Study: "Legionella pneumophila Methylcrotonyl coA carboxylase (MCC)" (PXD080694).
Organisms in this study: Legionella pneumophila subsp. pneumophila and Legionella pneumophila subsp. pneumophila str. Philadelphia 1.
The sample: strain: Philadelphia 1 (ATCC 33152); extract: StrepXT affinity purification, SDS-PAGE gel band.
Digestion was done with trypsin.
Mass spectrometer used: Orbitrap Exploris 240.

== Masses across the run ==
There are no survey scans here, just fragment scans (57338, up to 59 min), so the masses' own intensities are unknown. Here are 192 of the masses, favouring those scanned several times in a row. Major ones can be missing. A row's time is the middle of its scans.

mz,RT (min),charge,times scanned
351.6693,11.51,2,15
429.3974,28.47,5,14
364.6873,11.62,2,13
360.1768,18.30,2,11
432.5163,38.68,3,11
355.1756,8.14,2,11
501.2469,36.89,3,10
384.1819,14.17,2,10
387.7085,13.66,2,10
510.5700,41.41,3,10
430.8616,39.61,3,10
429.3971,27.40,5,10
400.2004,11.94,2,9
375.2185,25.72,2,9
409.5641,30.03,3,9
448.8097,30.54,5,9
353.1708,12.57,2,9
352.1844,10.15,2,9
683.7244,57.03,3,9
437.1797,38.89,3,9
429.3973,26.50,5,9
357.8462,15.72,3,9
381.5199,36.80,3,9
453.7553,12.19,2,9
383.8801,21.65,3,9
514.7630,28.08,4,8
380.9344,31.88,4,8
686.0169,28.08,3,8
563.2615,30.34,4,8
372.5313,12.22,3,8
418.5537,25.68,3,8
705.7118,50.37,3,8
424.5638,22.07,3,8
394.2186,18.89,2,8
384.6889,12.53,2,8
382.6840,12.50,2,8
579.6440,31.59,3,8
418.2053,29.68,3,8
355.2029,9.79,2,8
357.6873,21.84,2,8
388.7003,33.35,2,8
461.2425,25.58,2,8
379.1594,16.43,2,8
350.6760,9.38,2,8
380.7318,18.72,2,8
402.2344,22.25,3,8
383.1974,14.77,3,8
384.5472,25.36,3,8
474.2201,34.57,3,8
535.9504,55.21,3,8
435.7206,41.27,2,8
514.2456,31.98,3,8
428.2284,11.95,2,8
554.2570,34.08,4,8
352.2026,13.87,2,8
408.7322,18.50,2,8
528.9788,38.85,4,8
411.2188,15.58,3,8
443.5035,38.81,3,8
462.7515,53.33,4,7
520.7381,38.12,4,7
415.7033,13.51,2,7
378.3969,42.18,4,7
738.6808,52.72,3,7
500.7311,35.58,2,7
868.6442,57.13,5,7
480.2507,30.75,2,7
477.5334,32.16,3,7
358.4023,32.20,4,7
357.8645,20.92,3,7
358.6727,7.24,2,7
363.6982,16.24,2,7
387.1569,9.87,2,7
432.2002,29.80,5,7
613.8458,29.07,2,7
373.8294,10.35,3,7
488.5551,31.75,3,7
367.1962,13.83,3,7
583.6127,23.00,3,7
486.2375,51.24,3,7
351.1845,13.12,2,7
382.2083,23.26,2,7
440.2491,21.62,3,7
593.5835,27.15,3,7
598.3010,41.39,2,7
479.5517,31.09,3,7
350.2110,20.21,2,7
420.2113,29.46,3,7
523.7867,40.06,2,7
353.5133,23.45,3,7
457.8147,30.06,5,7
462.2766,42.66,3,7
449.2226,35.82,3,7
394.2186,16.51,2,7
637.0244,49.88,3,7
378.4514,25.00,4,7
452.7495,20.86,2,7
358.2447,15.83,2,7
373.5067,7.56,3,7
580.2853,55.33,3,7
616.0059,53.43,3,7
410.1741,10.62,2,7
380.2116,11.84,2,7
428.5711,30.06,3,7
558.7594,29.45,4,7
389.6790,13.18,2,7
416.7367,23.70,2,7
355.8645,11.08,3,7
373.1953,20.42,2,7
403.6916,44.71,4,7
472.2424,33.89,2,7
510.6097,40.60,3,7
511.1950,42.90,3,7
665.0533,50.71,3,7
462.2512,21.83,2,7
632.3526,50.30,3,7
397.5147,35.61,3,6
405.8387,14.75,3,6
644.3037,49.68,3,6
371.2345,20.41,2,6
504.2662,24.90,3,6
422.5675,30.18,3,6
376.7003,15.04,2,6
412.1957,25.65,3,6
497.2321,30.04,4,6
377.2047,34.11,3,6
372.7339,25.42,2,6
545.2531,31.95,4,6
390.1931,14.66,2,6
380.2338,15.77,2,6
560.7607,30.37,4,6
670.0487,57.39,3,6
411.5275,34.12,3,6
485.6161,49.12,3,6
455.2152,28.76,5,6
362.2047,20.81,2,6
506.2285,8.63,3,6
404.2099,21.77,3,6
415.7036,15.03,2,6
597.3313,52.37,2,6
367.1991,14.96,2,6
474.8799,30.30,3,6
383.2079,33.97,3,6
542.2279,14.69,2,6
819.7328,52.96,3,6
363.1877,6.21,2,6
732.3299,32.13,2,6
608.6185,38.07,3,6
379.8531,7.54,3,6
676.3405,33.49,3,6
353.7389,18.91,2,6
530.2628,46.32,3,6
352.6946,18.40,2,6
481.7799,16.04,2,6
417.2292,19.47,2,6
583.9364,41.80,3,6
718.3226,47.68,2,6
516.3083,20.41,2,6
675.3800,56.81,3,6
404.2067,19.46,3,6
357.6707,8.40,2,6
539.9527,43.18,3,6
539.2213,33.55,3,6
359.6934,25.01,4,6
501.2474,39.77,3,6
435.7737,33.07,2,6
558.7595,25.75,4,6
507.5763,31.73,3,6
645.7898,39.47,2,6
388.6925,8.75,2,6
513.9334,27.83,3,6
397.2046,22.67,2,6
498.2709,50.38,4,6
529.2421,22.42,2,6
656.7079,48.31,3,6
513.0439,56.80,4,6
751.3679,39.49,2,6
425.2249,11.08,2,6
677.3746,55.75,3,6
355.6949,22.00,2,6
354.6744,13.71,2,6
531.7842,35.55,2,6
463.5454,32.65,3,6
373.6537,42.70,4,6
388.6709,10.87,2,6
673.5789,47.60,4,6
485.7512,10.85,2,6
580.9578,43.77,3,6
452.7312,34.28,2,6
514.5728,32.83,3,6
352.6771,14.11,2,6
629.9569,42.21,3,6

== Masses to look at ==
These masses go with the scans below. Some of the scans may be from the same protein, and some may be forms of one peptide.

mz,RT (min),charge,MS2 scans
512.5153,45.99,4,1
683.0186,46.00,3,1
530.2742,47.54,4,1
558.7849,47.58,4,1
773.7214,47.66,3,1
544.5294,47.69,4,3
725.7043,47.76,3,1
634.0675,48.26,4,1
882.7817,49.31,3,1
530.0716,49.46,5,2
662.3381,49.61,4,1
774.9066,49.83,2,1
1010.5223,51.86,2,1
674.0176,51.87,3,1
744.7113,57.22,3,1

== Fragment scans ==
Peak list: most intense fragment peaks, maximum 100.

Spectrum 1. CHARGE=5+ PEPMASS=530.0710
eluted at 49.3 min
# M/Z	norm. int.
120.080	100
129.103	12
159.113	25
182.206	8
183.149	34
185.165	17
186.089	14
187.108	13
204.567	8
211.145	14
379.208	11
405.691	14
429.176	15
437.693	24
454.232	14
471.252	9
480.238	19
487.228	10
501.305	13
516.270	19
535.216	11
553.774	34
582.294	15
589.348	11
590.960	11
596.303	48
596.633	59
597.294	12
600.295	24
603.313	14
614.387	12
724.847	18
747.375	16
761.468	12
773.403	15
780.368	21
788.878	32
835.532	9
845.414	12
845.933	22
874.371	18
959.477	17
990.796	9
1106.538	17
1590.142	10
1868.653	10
Peptide call: LVDSGGAFLPLQDQVFADKEHFGR (prob. 0.99)
Protein: Propionyl CoA carboxylase beta subunit (lpg1827, Q5ZUH1)
Labelled peaks:
mz,ion
120.080,imm(F)
183.149,internal LP-CO
185.165,a2
186.089,internal GGA
211.145,internal LP
379.208,y3
454.232,b5-H2O
480.238,y8 2+
516.270,y4
553.774,y9 2+
582.294,b7-H2O
596.303,y15 3+
596.633,y15 3+ isotope
600.295,b7
603.313,y10 2+
724.847,y12 2+
747.375,b8
773.403,y6
780.368,y13-NH3 2+
788.878,y13 2+
845.414,y14 2+
959.477,y8
1106.538,y9

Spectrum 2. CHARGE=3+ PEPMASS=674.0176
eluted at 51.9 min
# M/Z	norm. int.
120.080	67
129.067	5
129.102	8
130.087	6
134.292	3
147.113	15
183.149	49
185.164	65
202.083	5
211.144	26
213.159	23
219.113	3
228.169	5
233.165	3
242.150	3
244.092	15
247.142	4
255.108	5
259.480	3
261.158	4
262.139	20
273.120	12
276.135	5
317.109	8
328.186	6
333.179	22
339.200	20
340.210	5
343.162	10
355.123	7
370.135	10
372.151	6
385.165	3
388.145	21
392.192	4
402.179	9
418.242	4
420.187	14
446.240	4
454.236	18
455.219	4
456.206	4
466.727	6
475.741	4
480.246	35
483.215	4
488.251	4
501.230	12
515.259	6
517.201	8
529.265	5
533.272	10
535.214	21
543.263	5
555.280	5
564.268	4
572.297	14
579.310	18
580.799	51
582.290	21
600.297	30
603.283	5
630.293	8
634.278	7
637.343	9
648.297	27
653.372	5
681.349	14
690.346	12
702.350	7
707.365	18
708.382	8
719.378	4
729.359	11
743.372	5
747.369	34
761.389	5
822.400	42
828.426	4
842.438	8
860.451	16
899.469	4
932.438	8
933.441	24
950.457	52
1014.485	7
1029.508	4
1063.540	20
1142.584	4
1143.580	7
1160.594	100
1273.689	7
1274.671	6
Compared with scan 1, the neutral mass is about 626.29 Da lighter. The peaks in common include scan 1's b7 and b8. Moved by the same mass: scan 1's y6 to 147.113 (y1 here), y9 to 480.246 (y4 here).
Peptide call: LVDSGGAFLPLQDQVFADK (prob. 0.99)
Protein: Propionyl CoA carboxylase beta subunit (lpg1827, Q5ZUH1)
Labelled peaks:
mz,ion
120.080,imm(F)
129.067,internal GA
129.102,y1-H2O
130.087,y1-NH3
147.113,y1
183.149,internal LP-CO
185.164,a2
202.083,internal SGG
211.144,internal LP
213.159,b2
219.113,internal AF
233.165,internal FL-CO
242.150,internal LQ
244.092,internal QD
247.142,internal VF
261.158,internal FL
262.139,y2
273.120,internal SGGA
276.135,internal GAF
317.109,internal DSGG
328.186,b3
333.179,y3
339.200,internal PLQ
343.162,internal DQV
372.151,internal QDQ
446.240,internal QVFA
454.236,b5-H2O
466.727,y8-H2O 2+
480.246,y4
529.265,b6
579.310,y5
580.799,y10 2+
582.290,b7-H2O
600.297,b7
637.343,y11 2+
690.346,y6-NH3
707.365,y6
729.359,b8-H2O
747.369,b8
822.400,y7
842.438,b9-H2O
860.451,b9
932.438,y8-H2O
933.441,y8-NH3
950.457,y8
1063.540,y9
1142.584,y10-H2O
1143.580,y10-NH3
1160.594,y10
1273.689,y11

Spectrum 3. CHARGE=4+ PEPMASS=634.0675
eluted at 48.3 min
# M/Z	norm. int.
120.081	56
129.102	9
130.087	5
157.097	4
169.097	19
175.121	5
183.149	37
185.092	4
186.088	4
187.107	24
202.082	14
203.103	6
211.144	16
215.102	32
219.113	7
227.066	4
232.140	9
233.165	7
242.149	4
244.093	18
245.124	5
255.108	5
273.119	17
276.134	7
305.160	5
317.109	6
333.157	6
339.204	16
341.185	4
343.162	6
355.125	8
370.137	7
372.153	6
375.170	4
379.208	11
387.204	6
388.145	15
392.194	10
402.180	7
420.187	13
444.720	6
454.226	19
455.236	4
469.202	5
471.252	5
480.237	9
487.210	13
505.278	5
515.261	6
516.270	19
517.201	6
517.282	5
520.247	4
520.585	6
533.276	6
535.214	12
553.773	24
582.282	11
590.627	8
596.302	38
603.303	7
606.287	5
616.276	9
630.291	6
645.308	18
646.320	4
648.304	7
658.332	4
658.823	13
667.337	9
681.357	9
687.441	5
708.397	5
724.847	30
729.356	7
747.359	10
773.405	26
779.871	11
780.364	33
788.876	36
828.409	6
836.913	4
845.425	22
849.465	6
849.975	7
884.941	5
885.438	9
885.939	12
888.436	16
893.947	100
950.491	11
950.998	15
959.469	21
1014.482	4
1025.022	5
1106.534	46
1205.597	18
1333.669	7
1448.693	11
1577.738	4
Compared with scan 1, the neutral mass is about 113.08 Da lighter. Recurring here: that scan's y8 2+, y9, y9 2+, y10 2+, y12 2+, y13 2+, y14 2+ and y15 3+. Moved by the same mass: scan 1's b7 to 487.210 (b6 here).
Peptide call: VDSGGAFLPLQDQVFADKEHFGR (prob. 0.99)
Protein: Propionyl CoA carboxylase beta subunit (lpg1827, Q5ZUH1)
Labelled peaks:
mz,ion
120.081,imm(F)
175.121,y1
183.149,internal LP-CO
186.088,internal GGA
187.107,a2
202.082,internal SGG
211.144,internal LP
215.102,b2
219.113,internal AF
232.140,y2
242.149,internal LQ
244.093,internal QD
273.119,internal SGGA
276.134,internal GAF
317.109,internal DSGG
333.157,internal GGAF
339.204,internal PLQ
343.162,internal DQV
372.153,internal QDQ
379.208,y3
387.204,y6 2+
444.720,y7 2+
454.226,internal PLQD
469.202,b6-H2O
480.237,y8 2+
487.210,b6
516.270,y4
553.773,y9 2+
596.302,y15 3+
603.303,y10 2+
616.276,b7-H2O
645.308,y5
658.332,y11-H2O 2+
658.823,y11-NH3 2+
667.337,y11 2+
681.357,internal PLQDQV
724.847,y12 2+
729.356,b8-H2O
747.359,b8
773.405,y6
779.871,y13-H2O 2+
780.364,y13-NH3 2+
788.876,y13 2+
836.913,y14-NH3 2+
845.425,y14 2+
884.941,y15-H2O 2+
885.438,y15-NH3 2+
885.939,y15-NH3 2+ isotope
888.436,y7
893.947,y15 2+
950.491,y16 2+
950.998,y16 2+ isotope
959.469,y8
1106.534,y9
1205.597,y10
1333.669,y11
1448.693,y12

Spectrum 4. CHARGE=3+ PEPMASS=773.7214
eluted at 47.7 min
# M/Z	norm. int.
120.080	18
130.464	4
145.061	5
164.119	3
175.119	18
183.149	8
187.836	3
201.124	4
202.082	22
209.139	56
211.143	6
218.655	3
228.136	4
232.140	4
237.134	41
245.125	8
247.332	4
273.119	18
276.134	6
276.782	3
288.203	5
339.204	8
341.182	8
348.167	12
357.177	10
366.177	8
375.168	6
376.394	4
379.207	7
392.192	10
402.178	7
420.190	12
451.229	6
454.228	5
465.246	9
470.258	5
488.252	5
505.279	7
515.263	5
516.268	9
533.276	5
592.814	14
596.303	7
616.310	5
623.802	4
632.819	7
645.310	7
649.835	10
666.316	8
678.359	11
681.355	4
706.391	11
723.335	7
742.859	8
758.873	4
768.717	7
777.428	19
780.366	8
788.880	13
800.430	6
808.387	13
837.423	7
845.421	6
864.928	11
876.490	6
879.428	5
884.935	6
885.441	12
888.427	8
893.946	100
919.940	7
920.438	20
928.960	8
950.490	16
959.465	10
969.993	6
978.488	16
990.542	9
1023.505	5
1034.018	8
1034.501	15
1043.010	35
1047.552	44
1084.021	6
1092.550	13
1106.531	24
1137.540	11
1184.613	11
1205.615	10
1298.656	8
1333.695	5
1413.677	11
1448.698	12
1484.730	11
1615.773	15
Compared with scan 3, this peptide measures about 214.10 Da lighter. Recurring here: scan 3's y8, y9, y10, y12, y13 2+, y14 2+, y15 2+ and y16 2+. Shifted by that mass: scan 3's b6 to 273.119 (b4 here).
Peptide call: SGGAFLPLQDQVFADKEHFGR (prob. 0.99)
Protein: Propionyl CoA carboxylase beta subunit (lpg1827, Q5ZUH1)
Labelled peaks:
mz,ion
120.080,imm(F)
145.061,b2
175.119,y1
202.082,b3
232.140,y2
245.125,a4
273.119,b4
276.134,internal GAF
339.204,internal PLQ
357.177,internal LQD
379.207,y3
392.192,a5
402.178,b5-H2O
420.190,b5
454.228,internal PLQD
505.279,a6
515.263,b6-H2O
516.268,y4
533.276,b6
645.310,y5
681.355,internal PLQDQV
780.366,y13-NH3 2+
788.880,y13 2+
845.421,y14 2+
884.935,y15-H2O 2+
885.441,y15-NH3 2+
888.427,y7
893.946,y15 2+
950.490,y16 2+
959.465,y8
1106.531,y9
1205.615,y10
1448.698,y12

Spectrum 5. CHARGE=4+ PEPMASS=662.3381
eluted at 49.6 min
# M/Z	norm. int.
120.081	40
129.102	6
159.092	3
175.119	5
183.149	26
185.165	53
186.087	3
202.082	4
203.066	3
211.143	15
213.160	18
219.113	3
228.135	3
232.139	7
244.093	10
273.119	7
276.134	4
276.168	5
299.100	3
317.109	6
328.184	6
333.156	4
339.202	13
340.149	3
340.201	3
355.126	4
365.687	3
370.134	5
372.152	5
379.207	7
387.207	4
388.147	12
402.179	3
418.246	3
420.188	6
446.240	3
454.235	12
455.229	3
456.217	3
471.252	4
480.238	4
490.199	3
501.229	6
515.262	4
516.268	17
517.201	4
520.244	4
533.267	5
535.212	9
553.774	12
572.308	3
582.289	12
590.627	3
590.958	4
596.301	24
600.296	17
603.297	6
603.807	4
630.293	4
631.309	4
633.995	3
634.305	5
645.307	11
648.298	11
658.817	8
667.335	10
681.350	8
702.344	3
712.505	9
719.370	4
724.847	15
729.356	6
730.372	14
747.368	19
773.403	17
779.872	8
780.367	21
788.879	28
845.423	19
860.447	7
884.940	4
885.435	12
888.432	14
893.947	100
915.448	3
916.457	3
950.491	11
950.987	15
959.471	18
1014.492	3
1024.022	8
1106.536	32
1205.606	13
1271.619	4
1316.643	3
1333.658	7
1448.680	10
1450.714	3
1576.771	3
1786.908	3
The same neutral mass as scan 1, at another charge and at about the same time. Recurring here: that scan's y8, y8 2+, y9, y9 2+, y12 2+, y13 2+, y14 2+ and y15 3+.
Peptide call: LVDSGGAFLPLQDQVFADKEHFGR (prob. 0.99)
Protein: Propionyl CoA carboxylase beta subunit (lpg1827, Q5ZUH1)
Labelled peaks:
mz,ion
120.081,imm(F)
175.119,y1
183.149,internal LP-CO
185.165,a2
186.087,internal GGA
202.082,internal SGG
203.066,internal DS
211.143,internal LP
213.160,b2
219.113,internal AF
228.135,internal QV
232.139,y2
244.093,internal QD
273.119,internal SGGA
276.134,internal GAF
317.109,internal DSGG
328.184,b3
333.156,internal GGAF
339.202,internal PLQ
372.152,internal QDQ
379.207,y3
387.207,y6 2+
446.240,internal QVFA
454.235,b5-H2O
480.238,y8 2+
516.268,y4
553.774,y9 2+
582.289,b7-H2O
596.301,y15 3+
600.296,b7
633.995,y16 3+
645.307,y5
658.817,y11-NH3 2+
667.335,y11 2+
719.370,a8
724.847,y12 2+
729.356,b8-H2O
747.368,b8
773.403,y6
779.872,y13-H2O 2+
780.367,y13-NH3 2+
788.879,y13 2+
845.423,y14 2+
860.447,b9
884.940,y15-H2O 2+
885.435,y15-NH3 2+
888.432,y7
893.947,y15 2+
950.491,y16 2+
950.987,y16 2+ isotope
959.471,y8
1024.022,y17 2+
1106.536,y9
1205.606,y10
1316.643,y11-NH3
1333.658,y11
1448.680,y12
1786.908,y15

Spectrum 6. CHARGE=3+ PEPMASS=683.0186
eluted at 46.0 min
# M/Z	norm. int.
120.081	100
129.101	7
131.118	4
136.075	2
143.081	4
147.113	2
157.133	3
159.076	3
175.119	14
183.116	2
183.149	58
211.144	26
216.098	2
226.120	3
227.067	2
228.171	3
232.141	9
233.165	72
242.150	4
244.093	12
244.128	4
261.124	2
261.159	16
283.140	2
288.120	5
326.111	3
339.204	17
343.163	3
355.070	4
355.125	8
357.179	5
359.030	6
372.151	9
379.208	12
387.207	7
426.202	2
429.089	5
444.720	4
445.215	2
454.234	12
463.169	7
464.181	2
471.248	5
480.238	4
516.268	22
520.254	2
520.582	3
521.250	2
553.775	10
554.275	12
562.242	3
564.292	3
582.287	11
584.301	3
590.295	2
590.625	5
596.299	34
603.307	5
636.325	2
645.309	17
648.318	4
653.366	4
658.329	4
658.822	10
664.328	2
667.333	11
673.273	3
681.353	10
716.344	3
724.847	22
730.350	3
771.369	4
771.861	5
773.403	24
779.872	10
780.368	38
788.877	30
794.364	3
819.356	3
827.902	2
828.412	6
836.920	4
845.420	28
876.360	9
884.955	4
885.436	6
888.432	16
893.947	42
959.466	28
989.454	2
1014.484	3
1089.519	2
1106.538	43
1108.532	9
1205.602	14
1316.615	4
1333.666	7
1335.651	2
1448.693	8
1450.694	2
Relative to scan 4, the neutral mass is about 272.11 Da lighter. The peaks in common include scan 4's y7, y8, y9, y10, y12, y13 2+, y14 2+ and y15 2+.
Peptide call: FLPLQDQVFADKEHFGR (prob. 0.99)
Protein: Propionyl CoA carboxylase beta subunit (lpg1827, Q5ZUH1)
Labelled peaks:
mz,ion
120.081,imm(F)
175.119,y1
183.149,internal LP-CO
211.144,internal LP
216.098,internal QD-CO
232.141,y2
233.165,a2
242.150,internal LQ
244.093,internal QD
244.128,internal DK
261.159,b2
339.204,internal PLQ
343.163,internal DQV
357.179,internal LQD
372.151,internal QDQ
379.208,y3
387.207,y6 2+
444.720,y7 2+
480.238,y8 2+
516.268,y4
553.775,y9 2+
554.275,y9 2+ isotope
582.287,internal PLQDQ
596.299,y15 3+
603.307,y10 2+
645.309,y5
658.329,y11-H2O 2+
658.822,y11-NH3 2+
667.333,y11 2+
681.353,internal PLQDQV
724.847,y12 2+
773.403,y6
779.872,y13-H2O 2+
780.368,y13-NH3 2+
788.877,y13 2+
845.420,y14 2+
885.436,y15-NH3 2+
888.432,y7
893.947,y15 2+
959.466,y8
1089.519,y9-NH3
1106.538,y9
1205.602,y10
1333.666,y11
1448.693,y12

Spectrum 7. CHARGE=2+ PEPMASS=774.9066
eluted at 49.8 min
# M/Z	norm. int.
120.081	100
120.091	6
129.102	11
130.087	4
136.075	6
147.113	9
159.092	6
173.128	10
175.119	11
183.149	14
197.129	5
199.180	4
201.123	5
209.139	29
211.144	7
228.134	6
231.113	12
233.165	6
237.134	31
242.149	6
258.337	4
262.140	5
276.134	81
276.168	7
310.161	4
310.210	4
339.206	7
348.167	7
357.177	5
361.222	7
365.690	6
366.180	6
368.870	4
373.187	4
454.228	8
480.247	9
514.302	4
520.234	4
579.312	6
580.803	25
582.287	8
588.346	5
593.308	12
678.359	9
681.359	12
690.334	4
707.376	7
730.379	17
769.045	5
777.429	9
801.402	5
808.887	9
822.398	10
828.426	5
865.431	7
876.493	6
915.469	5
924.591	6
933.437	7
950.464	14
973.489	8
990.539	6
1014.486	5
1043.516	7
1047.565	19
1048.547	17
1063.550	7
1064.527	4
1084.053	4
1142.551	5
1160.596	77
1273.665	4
Relative to scan 2, the neutral mass is about 471.23 Da lighter. The peaks in common include scan 2's y5, y6, y7, y8, y9, y10, y10 2+ and y11. Shifted by that mass: that scan's b8 to 276.134 (b3 here).
Peptide call: GAFLPLQDQVFADK (prob. 0.99)
Protein: Propionyl CoA carboxylase beta subunit (lpg1827, Q5ZUH1)
Labelled peaks:
mz,ion
120.081,imm(F)
129.102,y1-H2O
130.087,y1-NH3
147.113,y1
183.149,internal LP-CO
211.144,internal LP
228.134,internal QV
242.149,internal LQ
262.140,y2
276.134,b3
339.206,internal PLQ
357.177,internal LQD
454.228,internal PLQD
480.247,y4
579.312,y5
580.803,y10 2+
582.287,internal PLQDQ
681.359,internal PLQDQV
690.334,y6-NH3
707.376,y6
822.398,y7
933.437,y8-NH3
950.464,y8
1063.550,y9
1160.596,y10
1273.665,y11

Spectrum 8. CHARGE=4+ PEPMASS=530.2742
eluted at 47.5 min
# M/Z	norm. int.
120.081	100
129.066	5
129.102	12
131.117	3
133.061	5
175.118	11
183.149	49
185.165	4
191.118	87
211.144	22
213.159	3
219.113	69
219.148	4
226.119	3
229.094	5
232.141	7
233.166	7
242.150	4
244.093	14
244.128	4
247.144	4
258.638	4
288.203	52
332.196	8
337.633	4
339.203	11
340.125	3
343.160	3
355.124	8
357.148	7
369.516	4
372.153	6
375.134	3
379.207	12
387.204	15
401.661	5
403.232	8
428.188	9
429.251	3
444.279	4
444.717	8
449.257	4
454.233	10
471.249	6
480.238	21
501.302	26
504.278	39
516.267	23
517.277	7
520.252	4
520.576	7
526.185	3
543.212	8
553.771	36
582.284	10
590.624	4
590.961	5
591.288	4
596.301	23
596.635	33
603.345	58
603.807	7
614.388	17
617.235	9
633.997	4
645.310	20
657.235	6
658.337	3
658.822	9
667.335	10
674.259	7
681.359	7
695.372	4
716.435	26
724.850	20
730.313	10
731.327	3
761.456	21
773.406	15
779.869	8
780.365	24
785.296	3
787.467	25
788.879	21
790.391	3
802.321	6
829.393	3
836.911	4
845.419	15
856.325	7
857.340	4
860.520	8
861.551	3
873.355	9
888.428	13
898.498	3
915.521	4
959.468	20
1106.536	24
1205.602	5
Compared with scan 6, the neutral mass is about 71.03 Da heavier. Shared peaks include that scan's y9, y9 2+, y10, y11 2+, y12 2+, y13 2+, y14 2+ and y15 3+. Shifted by that mass: that scan's b2 to 332.196 (b3 here).
Peptide call: AFLPLQDQVFADKEHFGR (prob. 0.99)
Protein: Propionyl CoA carboxylase beta subunit (lpg1827, Q5ZUH1)
Labelled peaks:
mz,ion
120.081,imm(F)
175.118,y1
183.149,internal LP-CO
191.118,a2
211.144,internal LP
219.113,b2
219.148,internal VF-CO
232.141,y2
242.150,internal LQ
244.093,internal QD
244.128,internal DK
247.144,internal VF
258.638,y4 2+
332.196,b3
339.203,internal PLQ
343.160,internal DQV
369.516,y9 3+
372.153,internal QDQ
379.207,y3
387.204,y6 2+
429.251,b4
444.717,y7 2+
480.238,y8 2+
516.267,y4
553.771,y9 2+
582.284,internal PLQDQ
596.301,y15 3+
596.635,y15 3+ isotope
633.997,y16 3+
645.310,y5
658.337,y11-H2O 2+
658.822,y11-NH3 2+
667.335,y11 2+
681.359,internal PLQDQV
724.850,y12 2+
773.406,y6
779.869,y13-H2O 2+
780.365,y13-NH3 2+
788.879,y13 2+
836.911,y14-NH3 2+
845.419,y14 2+
888.428,y7
959.468,y8
1106.536,y9
1205.602,y10

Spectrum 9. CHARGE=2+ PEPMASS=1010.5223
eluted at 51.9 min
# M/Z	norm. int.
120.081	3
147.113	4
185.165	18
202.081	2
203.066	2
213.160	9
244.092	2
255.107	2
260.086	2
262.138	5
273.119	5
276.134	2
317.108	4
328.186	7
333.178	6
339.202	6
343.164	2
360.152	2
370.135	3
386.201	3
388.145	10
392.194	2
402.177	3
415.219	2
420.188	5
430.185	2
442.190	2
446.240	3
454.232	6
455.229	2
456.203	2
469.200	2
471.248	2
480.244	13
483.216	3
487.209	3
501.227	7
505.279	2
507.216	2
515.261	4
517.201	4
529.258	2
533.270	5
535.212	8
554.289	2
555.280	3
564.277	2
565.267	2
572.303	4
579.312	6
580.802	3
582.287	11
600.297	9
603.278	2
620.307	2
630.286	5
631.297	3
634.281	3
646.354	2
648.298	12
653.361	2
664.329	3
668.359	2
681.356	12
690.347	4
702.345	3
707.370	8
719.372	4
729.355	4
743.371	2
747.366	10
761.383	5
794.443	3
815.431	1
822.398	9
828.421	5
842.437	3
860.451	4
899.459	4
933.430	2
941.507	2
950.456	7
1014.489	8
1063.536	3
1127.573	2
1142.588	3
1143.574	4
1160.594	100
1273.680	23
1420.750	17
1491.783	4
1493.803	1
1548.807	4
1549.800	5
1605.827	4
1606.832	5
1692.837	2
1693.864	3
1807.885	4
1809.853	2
Same neutral mass as scan 2, at another charge and at about the same time. Recurring here: that scan's y5, y6, y7, y8, y9, y10, y10 2+ and y11.
Peptide call: LVDSGGAFLPLQDQVFADK (prob. 0.99)
Protein: Propionyl CoA carboxylase beta subunit (lpg1827, Q5ZUH1)
Labelled peaks:
mz,ion
120.081,imm(F)
147.113,y1
185.165,a2
202.081,internal SGG
203.066,internal DS
213.160,b2
244.092,internal QD
260.086,internal DSG
262.138,y2
273.119,internal SGGA
276.134,internal GAF
317.108,internal DSGG
328.186,b3
333.178,y3
339.202,internal PLQ
343.164,internal DQV
415.219,b4
446.240,internal QVFA
454.232,b5-H2O
480.244,y4
529.258,b6
572.303,a7
579.312,y5
580.802,y10 2+
582.287,b7-H2O
600.297,b7
681.356,internal PLQDQV
690.347,y6-NH3
707.370,y6
719.372,a8
729.355,b8-H2O
747.366,b8
822.398,y7
842.437,b9-H2O
860.451,b9
933.430,y8-NH3
950.456,y8
1063.536,y9
1142.588,y10-H2O
1143.574,y10-NH3
1160.594,y10
1273.680,y11
1420.750,y12
1491.783,y13
1548.807,y14
1549.800,y14 isotope
1605.827,y15
1606.832,y15 isotope
1807.885,y17

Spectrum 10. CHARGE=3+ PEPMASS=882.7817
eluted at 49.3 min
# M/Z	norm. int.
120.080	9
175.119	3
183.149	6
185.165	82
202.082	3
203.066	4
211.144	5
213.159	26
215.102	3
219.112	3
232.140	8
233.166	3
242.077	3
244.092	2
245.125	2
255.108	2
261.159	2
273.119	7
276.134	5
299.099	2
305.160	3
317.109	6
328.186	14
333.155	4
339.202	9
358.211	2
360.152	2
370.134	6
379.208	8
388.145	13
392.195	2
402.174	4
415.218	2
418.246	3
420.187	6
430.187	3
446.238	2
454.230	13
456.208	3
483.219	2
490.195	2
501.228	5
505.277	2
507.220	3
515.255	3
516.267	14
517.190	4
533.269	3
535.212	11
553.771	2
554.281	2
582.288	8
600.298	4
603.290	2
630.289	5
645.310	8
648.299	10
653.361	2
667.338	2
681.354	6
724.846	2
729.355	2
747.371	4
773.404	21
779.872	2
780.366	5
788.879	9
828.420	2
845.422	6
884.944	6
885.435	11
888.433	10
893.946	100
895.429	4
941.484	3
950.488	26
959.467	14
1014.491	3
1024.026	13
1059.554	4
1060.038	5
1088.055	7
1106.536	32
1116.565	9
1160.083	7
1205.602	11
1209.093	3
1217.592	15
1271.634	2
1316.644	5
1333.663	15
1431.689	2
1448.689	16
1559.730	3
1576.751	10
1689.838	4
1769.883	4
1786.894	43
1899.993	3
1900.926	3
The same neutral mass as scan 5, at another charge and at about the same time. The peaks in common include that scan's y12, y12 2+, y13 2+, y14 2+, y15, y15 2+, y16 2+ and y17 2+.
Peptide call: LVDSGGAFLPLQDQVFADKEHFGR (prob. 0.99)
Protein: Propionyl CoA carboxylase beta subunit (lpg1827, Q5ZUH1)
Labelled peaks:
mz,ion
120.080,imm(F)
175.119,y1
183.149,internal LP-CO
185.165,a2
202.082,internal SGG
203.066,internal DS
211.144,internal LP
213.159,b2
215.102,internal VD
219.112,internal AF
232.140,y2
233.166,internal FL-CO
244.092,internal QD
261.159,internal FL
273.119,internal SGGA
276.134,internal GAF
317.109,internal DSGG
328.186,b3
333.155,internal GGAF
339.202,internal PLQ
358.211,internal FLP
379.208,y3
415.218,b4
446.238,internal QVFA
454.230,b5-H2O
516.267,y4
553.771,y9 2+
582.288,b7-H2O
600.298,b7
645.310,y5
667.338,y11 2+
681.354,internal PLQDQV
724.846,y12 2+
729.355,b8-H2O
747.371,b8
773.404,y6
779.872,y13-H2O 2+
780.366,y13-NH3 2+
788.879,y13 2+
845.422,y14 2+
884.944,y15-H2O 2+
885.435,y15-NH3 2+
888.433,y7
893.946,y15 2+
941.484,y16-H2O 2+
950.488,y16 2+
959.467,y8
1024.026,y17 2+
1088.055,y19 2+
1106.536,y9
1116.565,y20 2+
1160.083,y21 2+
1205.602,y10
1217.592,y22 2+
1316.644,y11-NH3
1333.663,y11
1448.689,y12
1559.730,y13-NH3
1576.751,y13
1689.838,y14
1786.894,y15

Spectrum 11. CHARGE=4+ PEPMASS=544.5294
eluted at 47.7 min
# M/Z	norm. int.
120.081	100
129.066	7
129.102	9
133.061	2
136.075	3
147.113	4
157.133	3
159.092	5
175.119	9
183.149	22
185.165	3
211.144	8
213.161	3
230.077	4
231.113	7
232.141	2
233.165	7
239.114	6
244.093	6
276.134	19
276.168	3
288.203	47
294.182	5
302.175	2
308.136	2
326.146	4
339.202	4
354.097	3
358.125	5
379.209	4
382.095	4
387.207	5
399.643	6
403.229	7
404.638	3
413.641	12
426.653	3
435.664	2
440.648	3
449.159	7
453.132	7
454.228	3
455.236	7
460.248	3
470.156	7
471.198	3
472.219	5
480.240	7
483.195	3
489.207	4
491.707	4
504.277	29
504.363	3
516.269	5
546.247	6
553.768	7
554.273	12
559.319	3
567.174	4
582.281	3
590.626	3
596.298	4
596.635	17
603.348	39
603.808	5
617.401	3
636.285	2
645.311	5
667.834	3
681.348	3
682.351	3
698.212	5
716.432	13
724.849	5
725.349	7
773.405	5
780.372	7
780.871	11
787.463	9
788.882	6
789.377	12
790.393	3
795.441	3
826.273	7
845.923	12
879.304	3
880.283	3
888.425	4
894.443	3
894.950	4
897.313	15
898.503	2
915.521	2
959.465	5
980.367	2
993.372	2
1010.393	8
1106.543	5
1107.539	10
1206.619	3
Compared with scan 8, the neutral mass is about 57.02 Da heavier. Recurring here: that scan's y7, y8, y8 2+, y9, y9 2+, y12 2+, y13 2+ and y15 3+. Shifted by that mass: scan 8's b2 to 276.134 (b3 here).
Peptide call: GAFLPLQDQVFADKEHFGR (prob. 0.99)
Protein: Propionyl CoA carboxylase beta subunit (lpg1827, Q5ZUH1)
Labelled peaks:
mz,ion
120.081,imm(F)
129.066,b2
175.119,y1
232.141,y2
276.134,b3
339.202,internal PLQ
379.209,y3
387.207,y6 2+
454.228,internal PLQD
471.198,internal EHFG
480.240,y8 2+
516.269,y4
553.768,y9 2+
596.298,y15 3+
645.311,y5
724.849,y12 2+
725.349,y12 2+ isotope
773.405,y6
780.372,y13-NH3 2+
780.871,y13-NH3 2+ isotope
788.882,y13 2+
789.377,y13 2+ isotope
888.425,y7
959.465,y8
1106.543,y9

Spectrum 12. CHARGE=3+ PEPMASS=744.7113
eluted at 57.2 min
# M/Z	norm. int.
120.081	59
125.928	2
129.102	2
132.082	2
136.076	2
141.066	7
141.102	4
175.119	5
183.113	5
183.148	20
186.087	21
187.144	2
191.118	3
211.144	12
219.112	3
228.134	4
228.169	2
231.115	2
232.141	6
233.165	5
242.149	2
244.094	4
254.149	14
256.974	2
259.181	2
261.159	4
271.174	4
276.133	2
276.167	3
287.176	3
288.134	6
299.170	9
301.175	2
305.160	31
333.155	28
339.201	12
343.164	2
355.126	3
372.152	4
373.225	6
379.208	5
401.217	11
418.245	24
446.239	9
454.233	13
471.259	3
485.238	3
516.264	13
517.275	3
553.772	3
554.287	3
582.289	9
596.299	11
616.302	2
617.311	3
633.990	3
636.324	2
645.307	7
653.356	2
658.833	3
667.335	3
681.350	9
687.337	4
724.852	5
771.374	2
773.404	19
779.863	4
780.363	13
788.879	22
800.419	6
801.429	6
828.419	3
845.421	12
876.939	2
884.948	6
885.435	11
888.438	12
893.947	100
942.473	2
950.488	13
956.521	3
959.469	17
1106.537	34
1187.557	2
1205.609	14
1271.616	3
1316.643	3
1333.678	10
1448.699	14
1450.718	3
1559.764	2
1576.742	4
Relative to scan 11, this peptide measures about 57.02 Da heavier. The peaks in common include that scan's y5, y6, y7, y8, y9, y9 2+, y12 2+ and y13 2+. Moved by the same mass: that scan's b2 to 186.087 (b3 here), b3 to 333.155 (b4 here).
Peptide call: GGAFLPLQDQVFADKEHFGR (prob. 0.99)
Protein: Propionyl CoA carboxylase beta subunit (lpg1827, Q5ZUH1)
Labelled peaks:
mz,ion
120.081,imm(F)
175.119,y1
183.148,internal LP-CO
186.087,b3
191.118,internal AF-CO
211.144,internal LP
219.112,internal AF
228.134,internal QV
232.141,y2
233.165,internal FL-CO
242.149,internal LQ
244.094,internal QD
261.159,internal FL
276.133,internal GAF
305.160,a4
333.155,b4
339.201,internal PLQ
343.164,internal DQV
372.152,internal QDQ
379.208,y3
418.245,a5
446.239,b5
454.233,internal PLQD
485.238,internal LQDQ
516.264,y4
553.772,y9 2+
582.289,internal PLQDQ
645.307,y5
667.335,y11 2+
724.852,y12 2+
773.404,y6
780.363,y13-NH3 2+
788.879,y13 2+
845.421,y14 2+
884.948,y15-H2O 2+
885.435,y15-NH3 2+
888.438,y7
893.947,y15 2+
950.488,y16 2+
959.469,y8
1106.537,y9
1205.609,y10
1316.643,y11-NH3
1448.699,y12
1576.742,y13

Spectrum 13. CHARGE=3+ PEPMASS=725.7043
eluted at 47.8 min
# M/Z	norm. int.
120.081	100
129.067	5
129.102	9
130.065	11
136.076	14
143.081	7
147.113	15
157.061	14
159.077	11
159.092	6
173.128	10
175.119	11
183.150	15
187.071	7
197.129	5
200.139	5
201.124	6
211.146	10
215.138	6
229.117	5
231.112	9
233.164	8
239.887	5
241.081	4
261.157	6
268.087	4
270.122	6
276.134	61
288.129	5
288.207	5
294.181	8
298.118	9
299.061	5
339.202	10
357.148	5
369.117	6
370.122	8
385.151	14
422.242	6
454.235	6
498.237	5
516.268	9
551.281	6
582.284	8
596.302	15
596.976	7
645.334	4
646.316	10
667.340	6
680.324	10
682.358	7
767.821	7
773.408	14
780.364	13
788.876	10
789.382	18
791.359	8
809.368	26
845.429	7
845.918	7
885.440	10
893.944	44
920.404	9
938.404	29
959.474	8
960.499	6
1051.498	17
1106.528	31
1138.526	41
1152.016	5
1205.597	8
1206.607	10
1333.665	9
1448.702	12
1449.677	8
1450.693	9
The same neutral mass as scan 11, in a different charge state and at about the same time. Shared peaks include that scan's b2, b3, y1, y4, y6, y8, y9 and y13 2+.
Peptide call: GAFLPLQDQVFADKEHFGR (prob. 0.99)
Protein: Propionyl CoA carboxylase beta subunit (lpg1827, Q5ZUH1)
Labelled peaks:
mz,ion
120.081,imm(F)
129.067,b2
175.119,y1
276.134,b3
339.202,internal PLQ
516.268,y4
667.340,y11 2+
773.408,y6
780.364,y13-NH3 2+
788.876,y13 2+
789.382,y13 2+ isotope
845.429,y14 2+
885.440,y15-NH3 2+
893.944,y15 2+
959.474,y8
1106.528,y9
1205.597,y10
1206.607,y10 isotope
1333.665,y11
1448.702,y12

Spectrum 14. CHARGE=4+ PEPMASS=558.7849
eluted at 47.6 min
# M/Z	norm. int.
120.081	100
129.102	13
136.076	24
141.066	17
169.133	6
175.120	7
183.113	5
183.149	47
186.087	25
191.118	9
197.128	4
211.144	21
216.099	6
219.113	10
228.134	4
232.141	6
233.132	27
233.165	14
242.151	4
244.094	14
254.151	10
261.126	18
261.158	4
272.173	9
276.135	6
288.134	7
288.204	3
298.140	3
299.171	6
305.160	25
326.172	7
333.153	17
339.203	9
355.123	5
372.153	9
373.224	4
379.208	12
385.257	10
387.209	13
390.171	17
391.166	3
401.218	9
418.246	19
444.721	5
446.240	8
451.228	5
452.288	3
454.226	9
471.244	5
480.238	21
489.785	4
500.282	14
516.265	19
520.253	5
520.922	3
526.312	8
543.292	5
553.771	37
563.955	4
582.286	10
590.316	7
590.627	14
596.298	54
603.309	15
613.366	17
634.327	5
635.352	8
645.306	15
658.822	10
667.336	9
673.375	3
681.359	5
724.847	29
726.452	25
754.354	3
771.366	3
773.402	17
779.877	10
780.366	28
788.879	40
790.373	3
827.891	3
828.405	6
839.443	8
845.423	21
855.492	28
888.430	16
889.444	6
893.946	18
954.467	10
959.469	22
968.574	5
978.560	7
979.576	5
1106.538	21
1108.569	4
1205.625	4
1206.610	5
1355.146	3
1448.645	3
Same neutral mass as scan 12, at another charge, but 10 min earlier. Recurring here: scan 12's y8, y9, y9 2+, y11 2+, y12 2+, y13 2+, y14 2+ and y15 2+.
Peptide call: GGAFLPLQDQVFADKEHFGR (prob. 0.99)
Protein: Propionyl CoA carboxylase beta subunit (lpg1827, Q5ZUH1)
Labelled peaks:
mz,ion
120.081,imm(F)
175.120,y1
183.149,internal LP-CO
186.087,b3
191.118,internal AF-CO
211.144,internal LP
216.099,internal QD-CO
219.113,internal AF
228.134,internal QV
232.141,y2
233.165,internal FL-CO
242.151,internal LQ
244.094,internal QD
261.158,internal FL
276.135,internal GAF
305.160,a4
333.153,b4
339.203,internal PLQ
372.153,internal QDQ
379.208,y3
387.209,y6 2+
418.246,a5
444.721,y7 2+
446.240,b5
452.288,internal LPLQ
454.226,internal PLQD
480.238,y8 2+
516.265,y4
543.292,b6
553.771,y9 2+
563.955,y14 3+
582.286,internal PLQDQ
596.298,y15 3+
603.309,y10 2+
645.306,y5
658.822,y11-NH3 2+
667.336,y11 2+
681.359,internal PLQDQV
724.847,y12 2+
773.402,y6
779.877,y13-H2O 2+
780.366,y13-NH3 2+
788.879,y13 2+
845.423,y14 2+
888.430,y7
893.946,y15 2+
959.469,y8
1106.538,y9
1108.569,b11-H2O

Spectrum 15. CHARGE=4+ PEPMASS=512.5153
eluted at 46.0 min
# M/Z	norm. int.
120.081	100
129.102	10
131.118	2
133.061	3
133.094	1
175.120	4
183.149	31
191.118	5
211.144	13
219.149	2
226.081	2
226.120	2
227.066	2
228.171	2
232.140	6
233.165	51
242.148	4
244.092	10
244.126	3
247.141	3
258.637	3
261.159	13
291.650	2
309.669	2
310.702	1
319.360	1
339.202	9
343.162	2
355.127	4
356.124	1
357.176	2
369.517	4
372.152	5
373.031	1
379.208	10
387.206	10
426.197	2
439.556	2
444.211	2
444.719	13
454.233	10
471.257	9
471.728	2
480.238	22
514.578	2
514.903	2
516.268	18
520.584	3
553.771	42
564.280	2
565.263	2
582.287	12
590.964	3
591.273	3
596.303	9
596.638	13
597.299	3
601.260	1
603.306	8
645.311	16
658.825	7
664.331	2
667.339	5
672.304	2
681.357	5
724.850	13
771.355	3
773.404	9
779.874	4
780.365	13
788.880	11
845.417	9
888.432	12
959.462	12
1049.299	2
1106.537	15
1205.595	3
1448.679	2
The same neutral mass as scan 6, in a different charge state and at about the same time. Recurring here: scan 6's y10, y10 2+, y11 2+, y12, y12 2+, y13 2+, y14 2+ and y15 3+.
Peptide call: FLPLQDQVFADKEHFGR (prob. 0.99)
Protein: Propionyl CoA carboxylase beta subunit (lpg1827, Q5ZUH1)
Labelled peaks:
mz,ion
120.081,imm(F)
175.120,y1
183.149,internal LP-CO
211.144,internal LP
219.149,internal VF-CO
232.140,y2
233.165,a2
242.148,internal LQ
244.092,internal QD
247.141,internal VF
258.637,y4 2+
261.159,b2
339.202,internal PLQ
343.162,internal DQV
357.176,internal LQD
369.517,y9 3+
372.152,internal QDQ
379.208,y3
387.206,y6 2+
444.211,internal ADKE
444.719,y7 2+
454.233,internal PLQD
471.728,y8-NH3 2+
480.238,y8 2+
516.268,y4
553.771,y9 2+
582.287,internal PLQDQ
596.303,y15 3+
596.638,y15 3+ isotope
603.306,y10 2+
645.311,y5
658.825,y11-NH3 2+
667.339,y11 2+
681.357,internal PLQDQV
724.850,y12 2+
773.404,y6
779.874,y13-H2O 2+
780.365,y13-NH3 2+
788.880,y13 2+
845.417,y14 2+
888.432,y7
959.462,y8
1106.537,y9
1205.595,y10
1448.679,y12

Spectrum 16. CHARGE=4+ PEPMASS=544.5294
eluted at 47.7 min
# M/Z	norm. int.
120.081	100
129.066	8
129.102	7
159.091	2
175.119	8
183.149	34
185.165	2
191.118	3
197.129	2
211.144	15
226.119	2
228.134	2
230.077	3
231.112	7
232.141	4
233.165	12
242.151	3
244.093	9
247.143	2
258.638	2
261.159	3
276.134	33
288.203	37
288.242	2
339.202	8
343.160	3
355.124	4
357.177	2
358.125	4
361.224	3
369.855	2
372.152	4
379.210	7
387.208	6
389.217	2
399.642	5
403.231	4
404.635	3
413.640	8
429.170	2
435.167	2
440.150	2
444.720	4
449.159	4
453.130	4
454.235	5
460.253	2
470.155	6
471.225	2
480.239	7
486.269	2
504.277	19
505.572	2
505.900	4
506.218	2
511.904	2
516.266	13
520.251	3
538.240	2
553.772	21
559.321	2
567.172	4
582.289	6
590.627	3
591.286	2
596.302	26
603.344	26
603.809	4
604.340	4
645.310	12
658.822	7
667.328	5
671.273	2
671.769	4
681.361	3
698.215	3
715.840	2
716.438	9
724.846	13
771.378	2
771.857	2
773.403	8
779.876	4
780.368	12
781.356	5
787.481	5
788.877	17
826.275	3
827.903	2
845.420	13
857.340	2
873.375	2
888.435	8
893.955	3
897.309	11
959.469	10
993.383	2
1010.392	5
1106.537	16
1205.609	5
Same precursor as scan 11 and at about the same time. The peaks in common include scan 11's y7, y8, y8 2+, y9, y9 2+, y12 2+, y13 2+ and y15 3+.
Peptide call: GAFLPLQDQVFADKEHFGR (prob. 0.99)
Protein: Propionyl CoA carboxylase beta subunit (lpg1827, Q5ZUH1)
Labelled peaks:
mz,ion
120.081,imm(F)
129.066,b2
175.119,y1
183.149,internal LP-CO
211.144,internal LP
228.134,internal QV
232.141,y2
233.165,internal FL-CO
242.151,internal LQ
244.093,internal QD
247.143,internal VF
258.638,y4 2+
261.159,internal FL
276.134,b3
339.202,internal PLQ
343.160,internal DQV
357.177,internal LQD
361.224,a4
372.152,internal QDQ
379.210,y3
387.208,y6 2+
389.217,b4
444.720,y7 2+
480.239,y8 2+
486.269,b5
516.266,y4
553.772,y9 2+
582.289,internal PLQDQ
596.302,y15 3+
645.310,y5
658.822,y11-NH3 2+
667.328,y11 2+
681.361,internal PLQDQV
715.840,y12-H2O 2+
724.846,y12 2+
773.403,y6
779.876,y13-H2O 2+
780.368,y13-NH3 2+
788.877,y13 2+
845.420,y14 2+
888.435,y7
893.955,y15 2+
959.469,y8
1106.537,y9
1205.609,y10

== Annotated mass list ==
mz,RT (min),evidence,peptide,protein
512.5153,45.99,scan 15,FLPLQDQVFADKEHFGR,Propionyl CoA carboxylase beta subunit (Q5ZUH1)
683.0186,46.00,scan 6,FLPLQDQVFADKEHFGR,Propionyl CoA carboxylase beta subunit (Q5ZUH1)
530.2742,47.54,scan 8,AFLPLQDQVFADKEHFGR,Propionyl CoA carboxylase beta subunit (Q5ZUH1)
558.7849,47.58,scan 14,GGAFLPLQDQVFADKEHFGR,Propionyl CoA carboxylase beta subunit (Q5ZUH1)
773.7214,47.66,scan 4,SGGAFLPLQDQVFADKEHFGR,Propionyl CoA carboxylase beta subunit (Q5ZUH1)
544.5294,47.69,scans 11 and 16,GAFLPLQDQVFADKEHFGR,Propionyl CoA carboxylase beta subunit (Q5ZUH1)
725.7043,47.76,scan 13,GAFLPLQDQVFADKEHFGR,Propionyl CoA carboxylase beta subunit (Q5ZUH1)
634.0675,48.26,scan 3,VDSGGAFLPLQDQVFADKEHFGR,Propionyl CoA carboxylase beta subunit (Q5ZUH1)
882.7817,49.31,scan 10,LVDSGGAFLPLQDQVFADKEHFGR,Propionyl CoA carboxylase beta subunit (Q5ZUH1)
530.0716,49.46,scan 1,LVDSGGAFLPLQDQVFADKEHFGR,Propionyl CoA carboxylase beta subunit (Q5ZUH1)
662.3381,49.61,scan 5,LVDSGGAFLPLQDQVFADKEHFGR,Propionyl CoA carboxylase beta subunit (Q5ZUH1)
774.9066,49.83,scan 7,GAFLPLQDQVFADK,Propionyl CoA carboxylase beta subunit (Q5ZUH1)
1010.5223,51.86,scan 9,LVDSGGAFLPLQDQVFADK,Propionyl CoA carboxylase beta subunit (Q5ZUH1)
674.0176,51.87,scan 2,LVDSGGAFLPLQDQVFADK,Propionyl CoA carboxylase beta subunit (Q5ZUH1)
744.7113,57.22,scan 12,GGAFLPLQDQVFADKEHFGR,Propionyl CoA carboxylase beta subunit (Q5ZUH1)

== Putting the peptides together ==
- Scans 1, 2, 3, 4, 5, 6, 7, 8, 9, 10, 11, 12, 13, 14, 15 and 16: 9 peptides of Propionyl CoA carboxylase beta subunit (lpg1827, Q5ZUH1). These scans cover residues 142-165 of its 535 residues.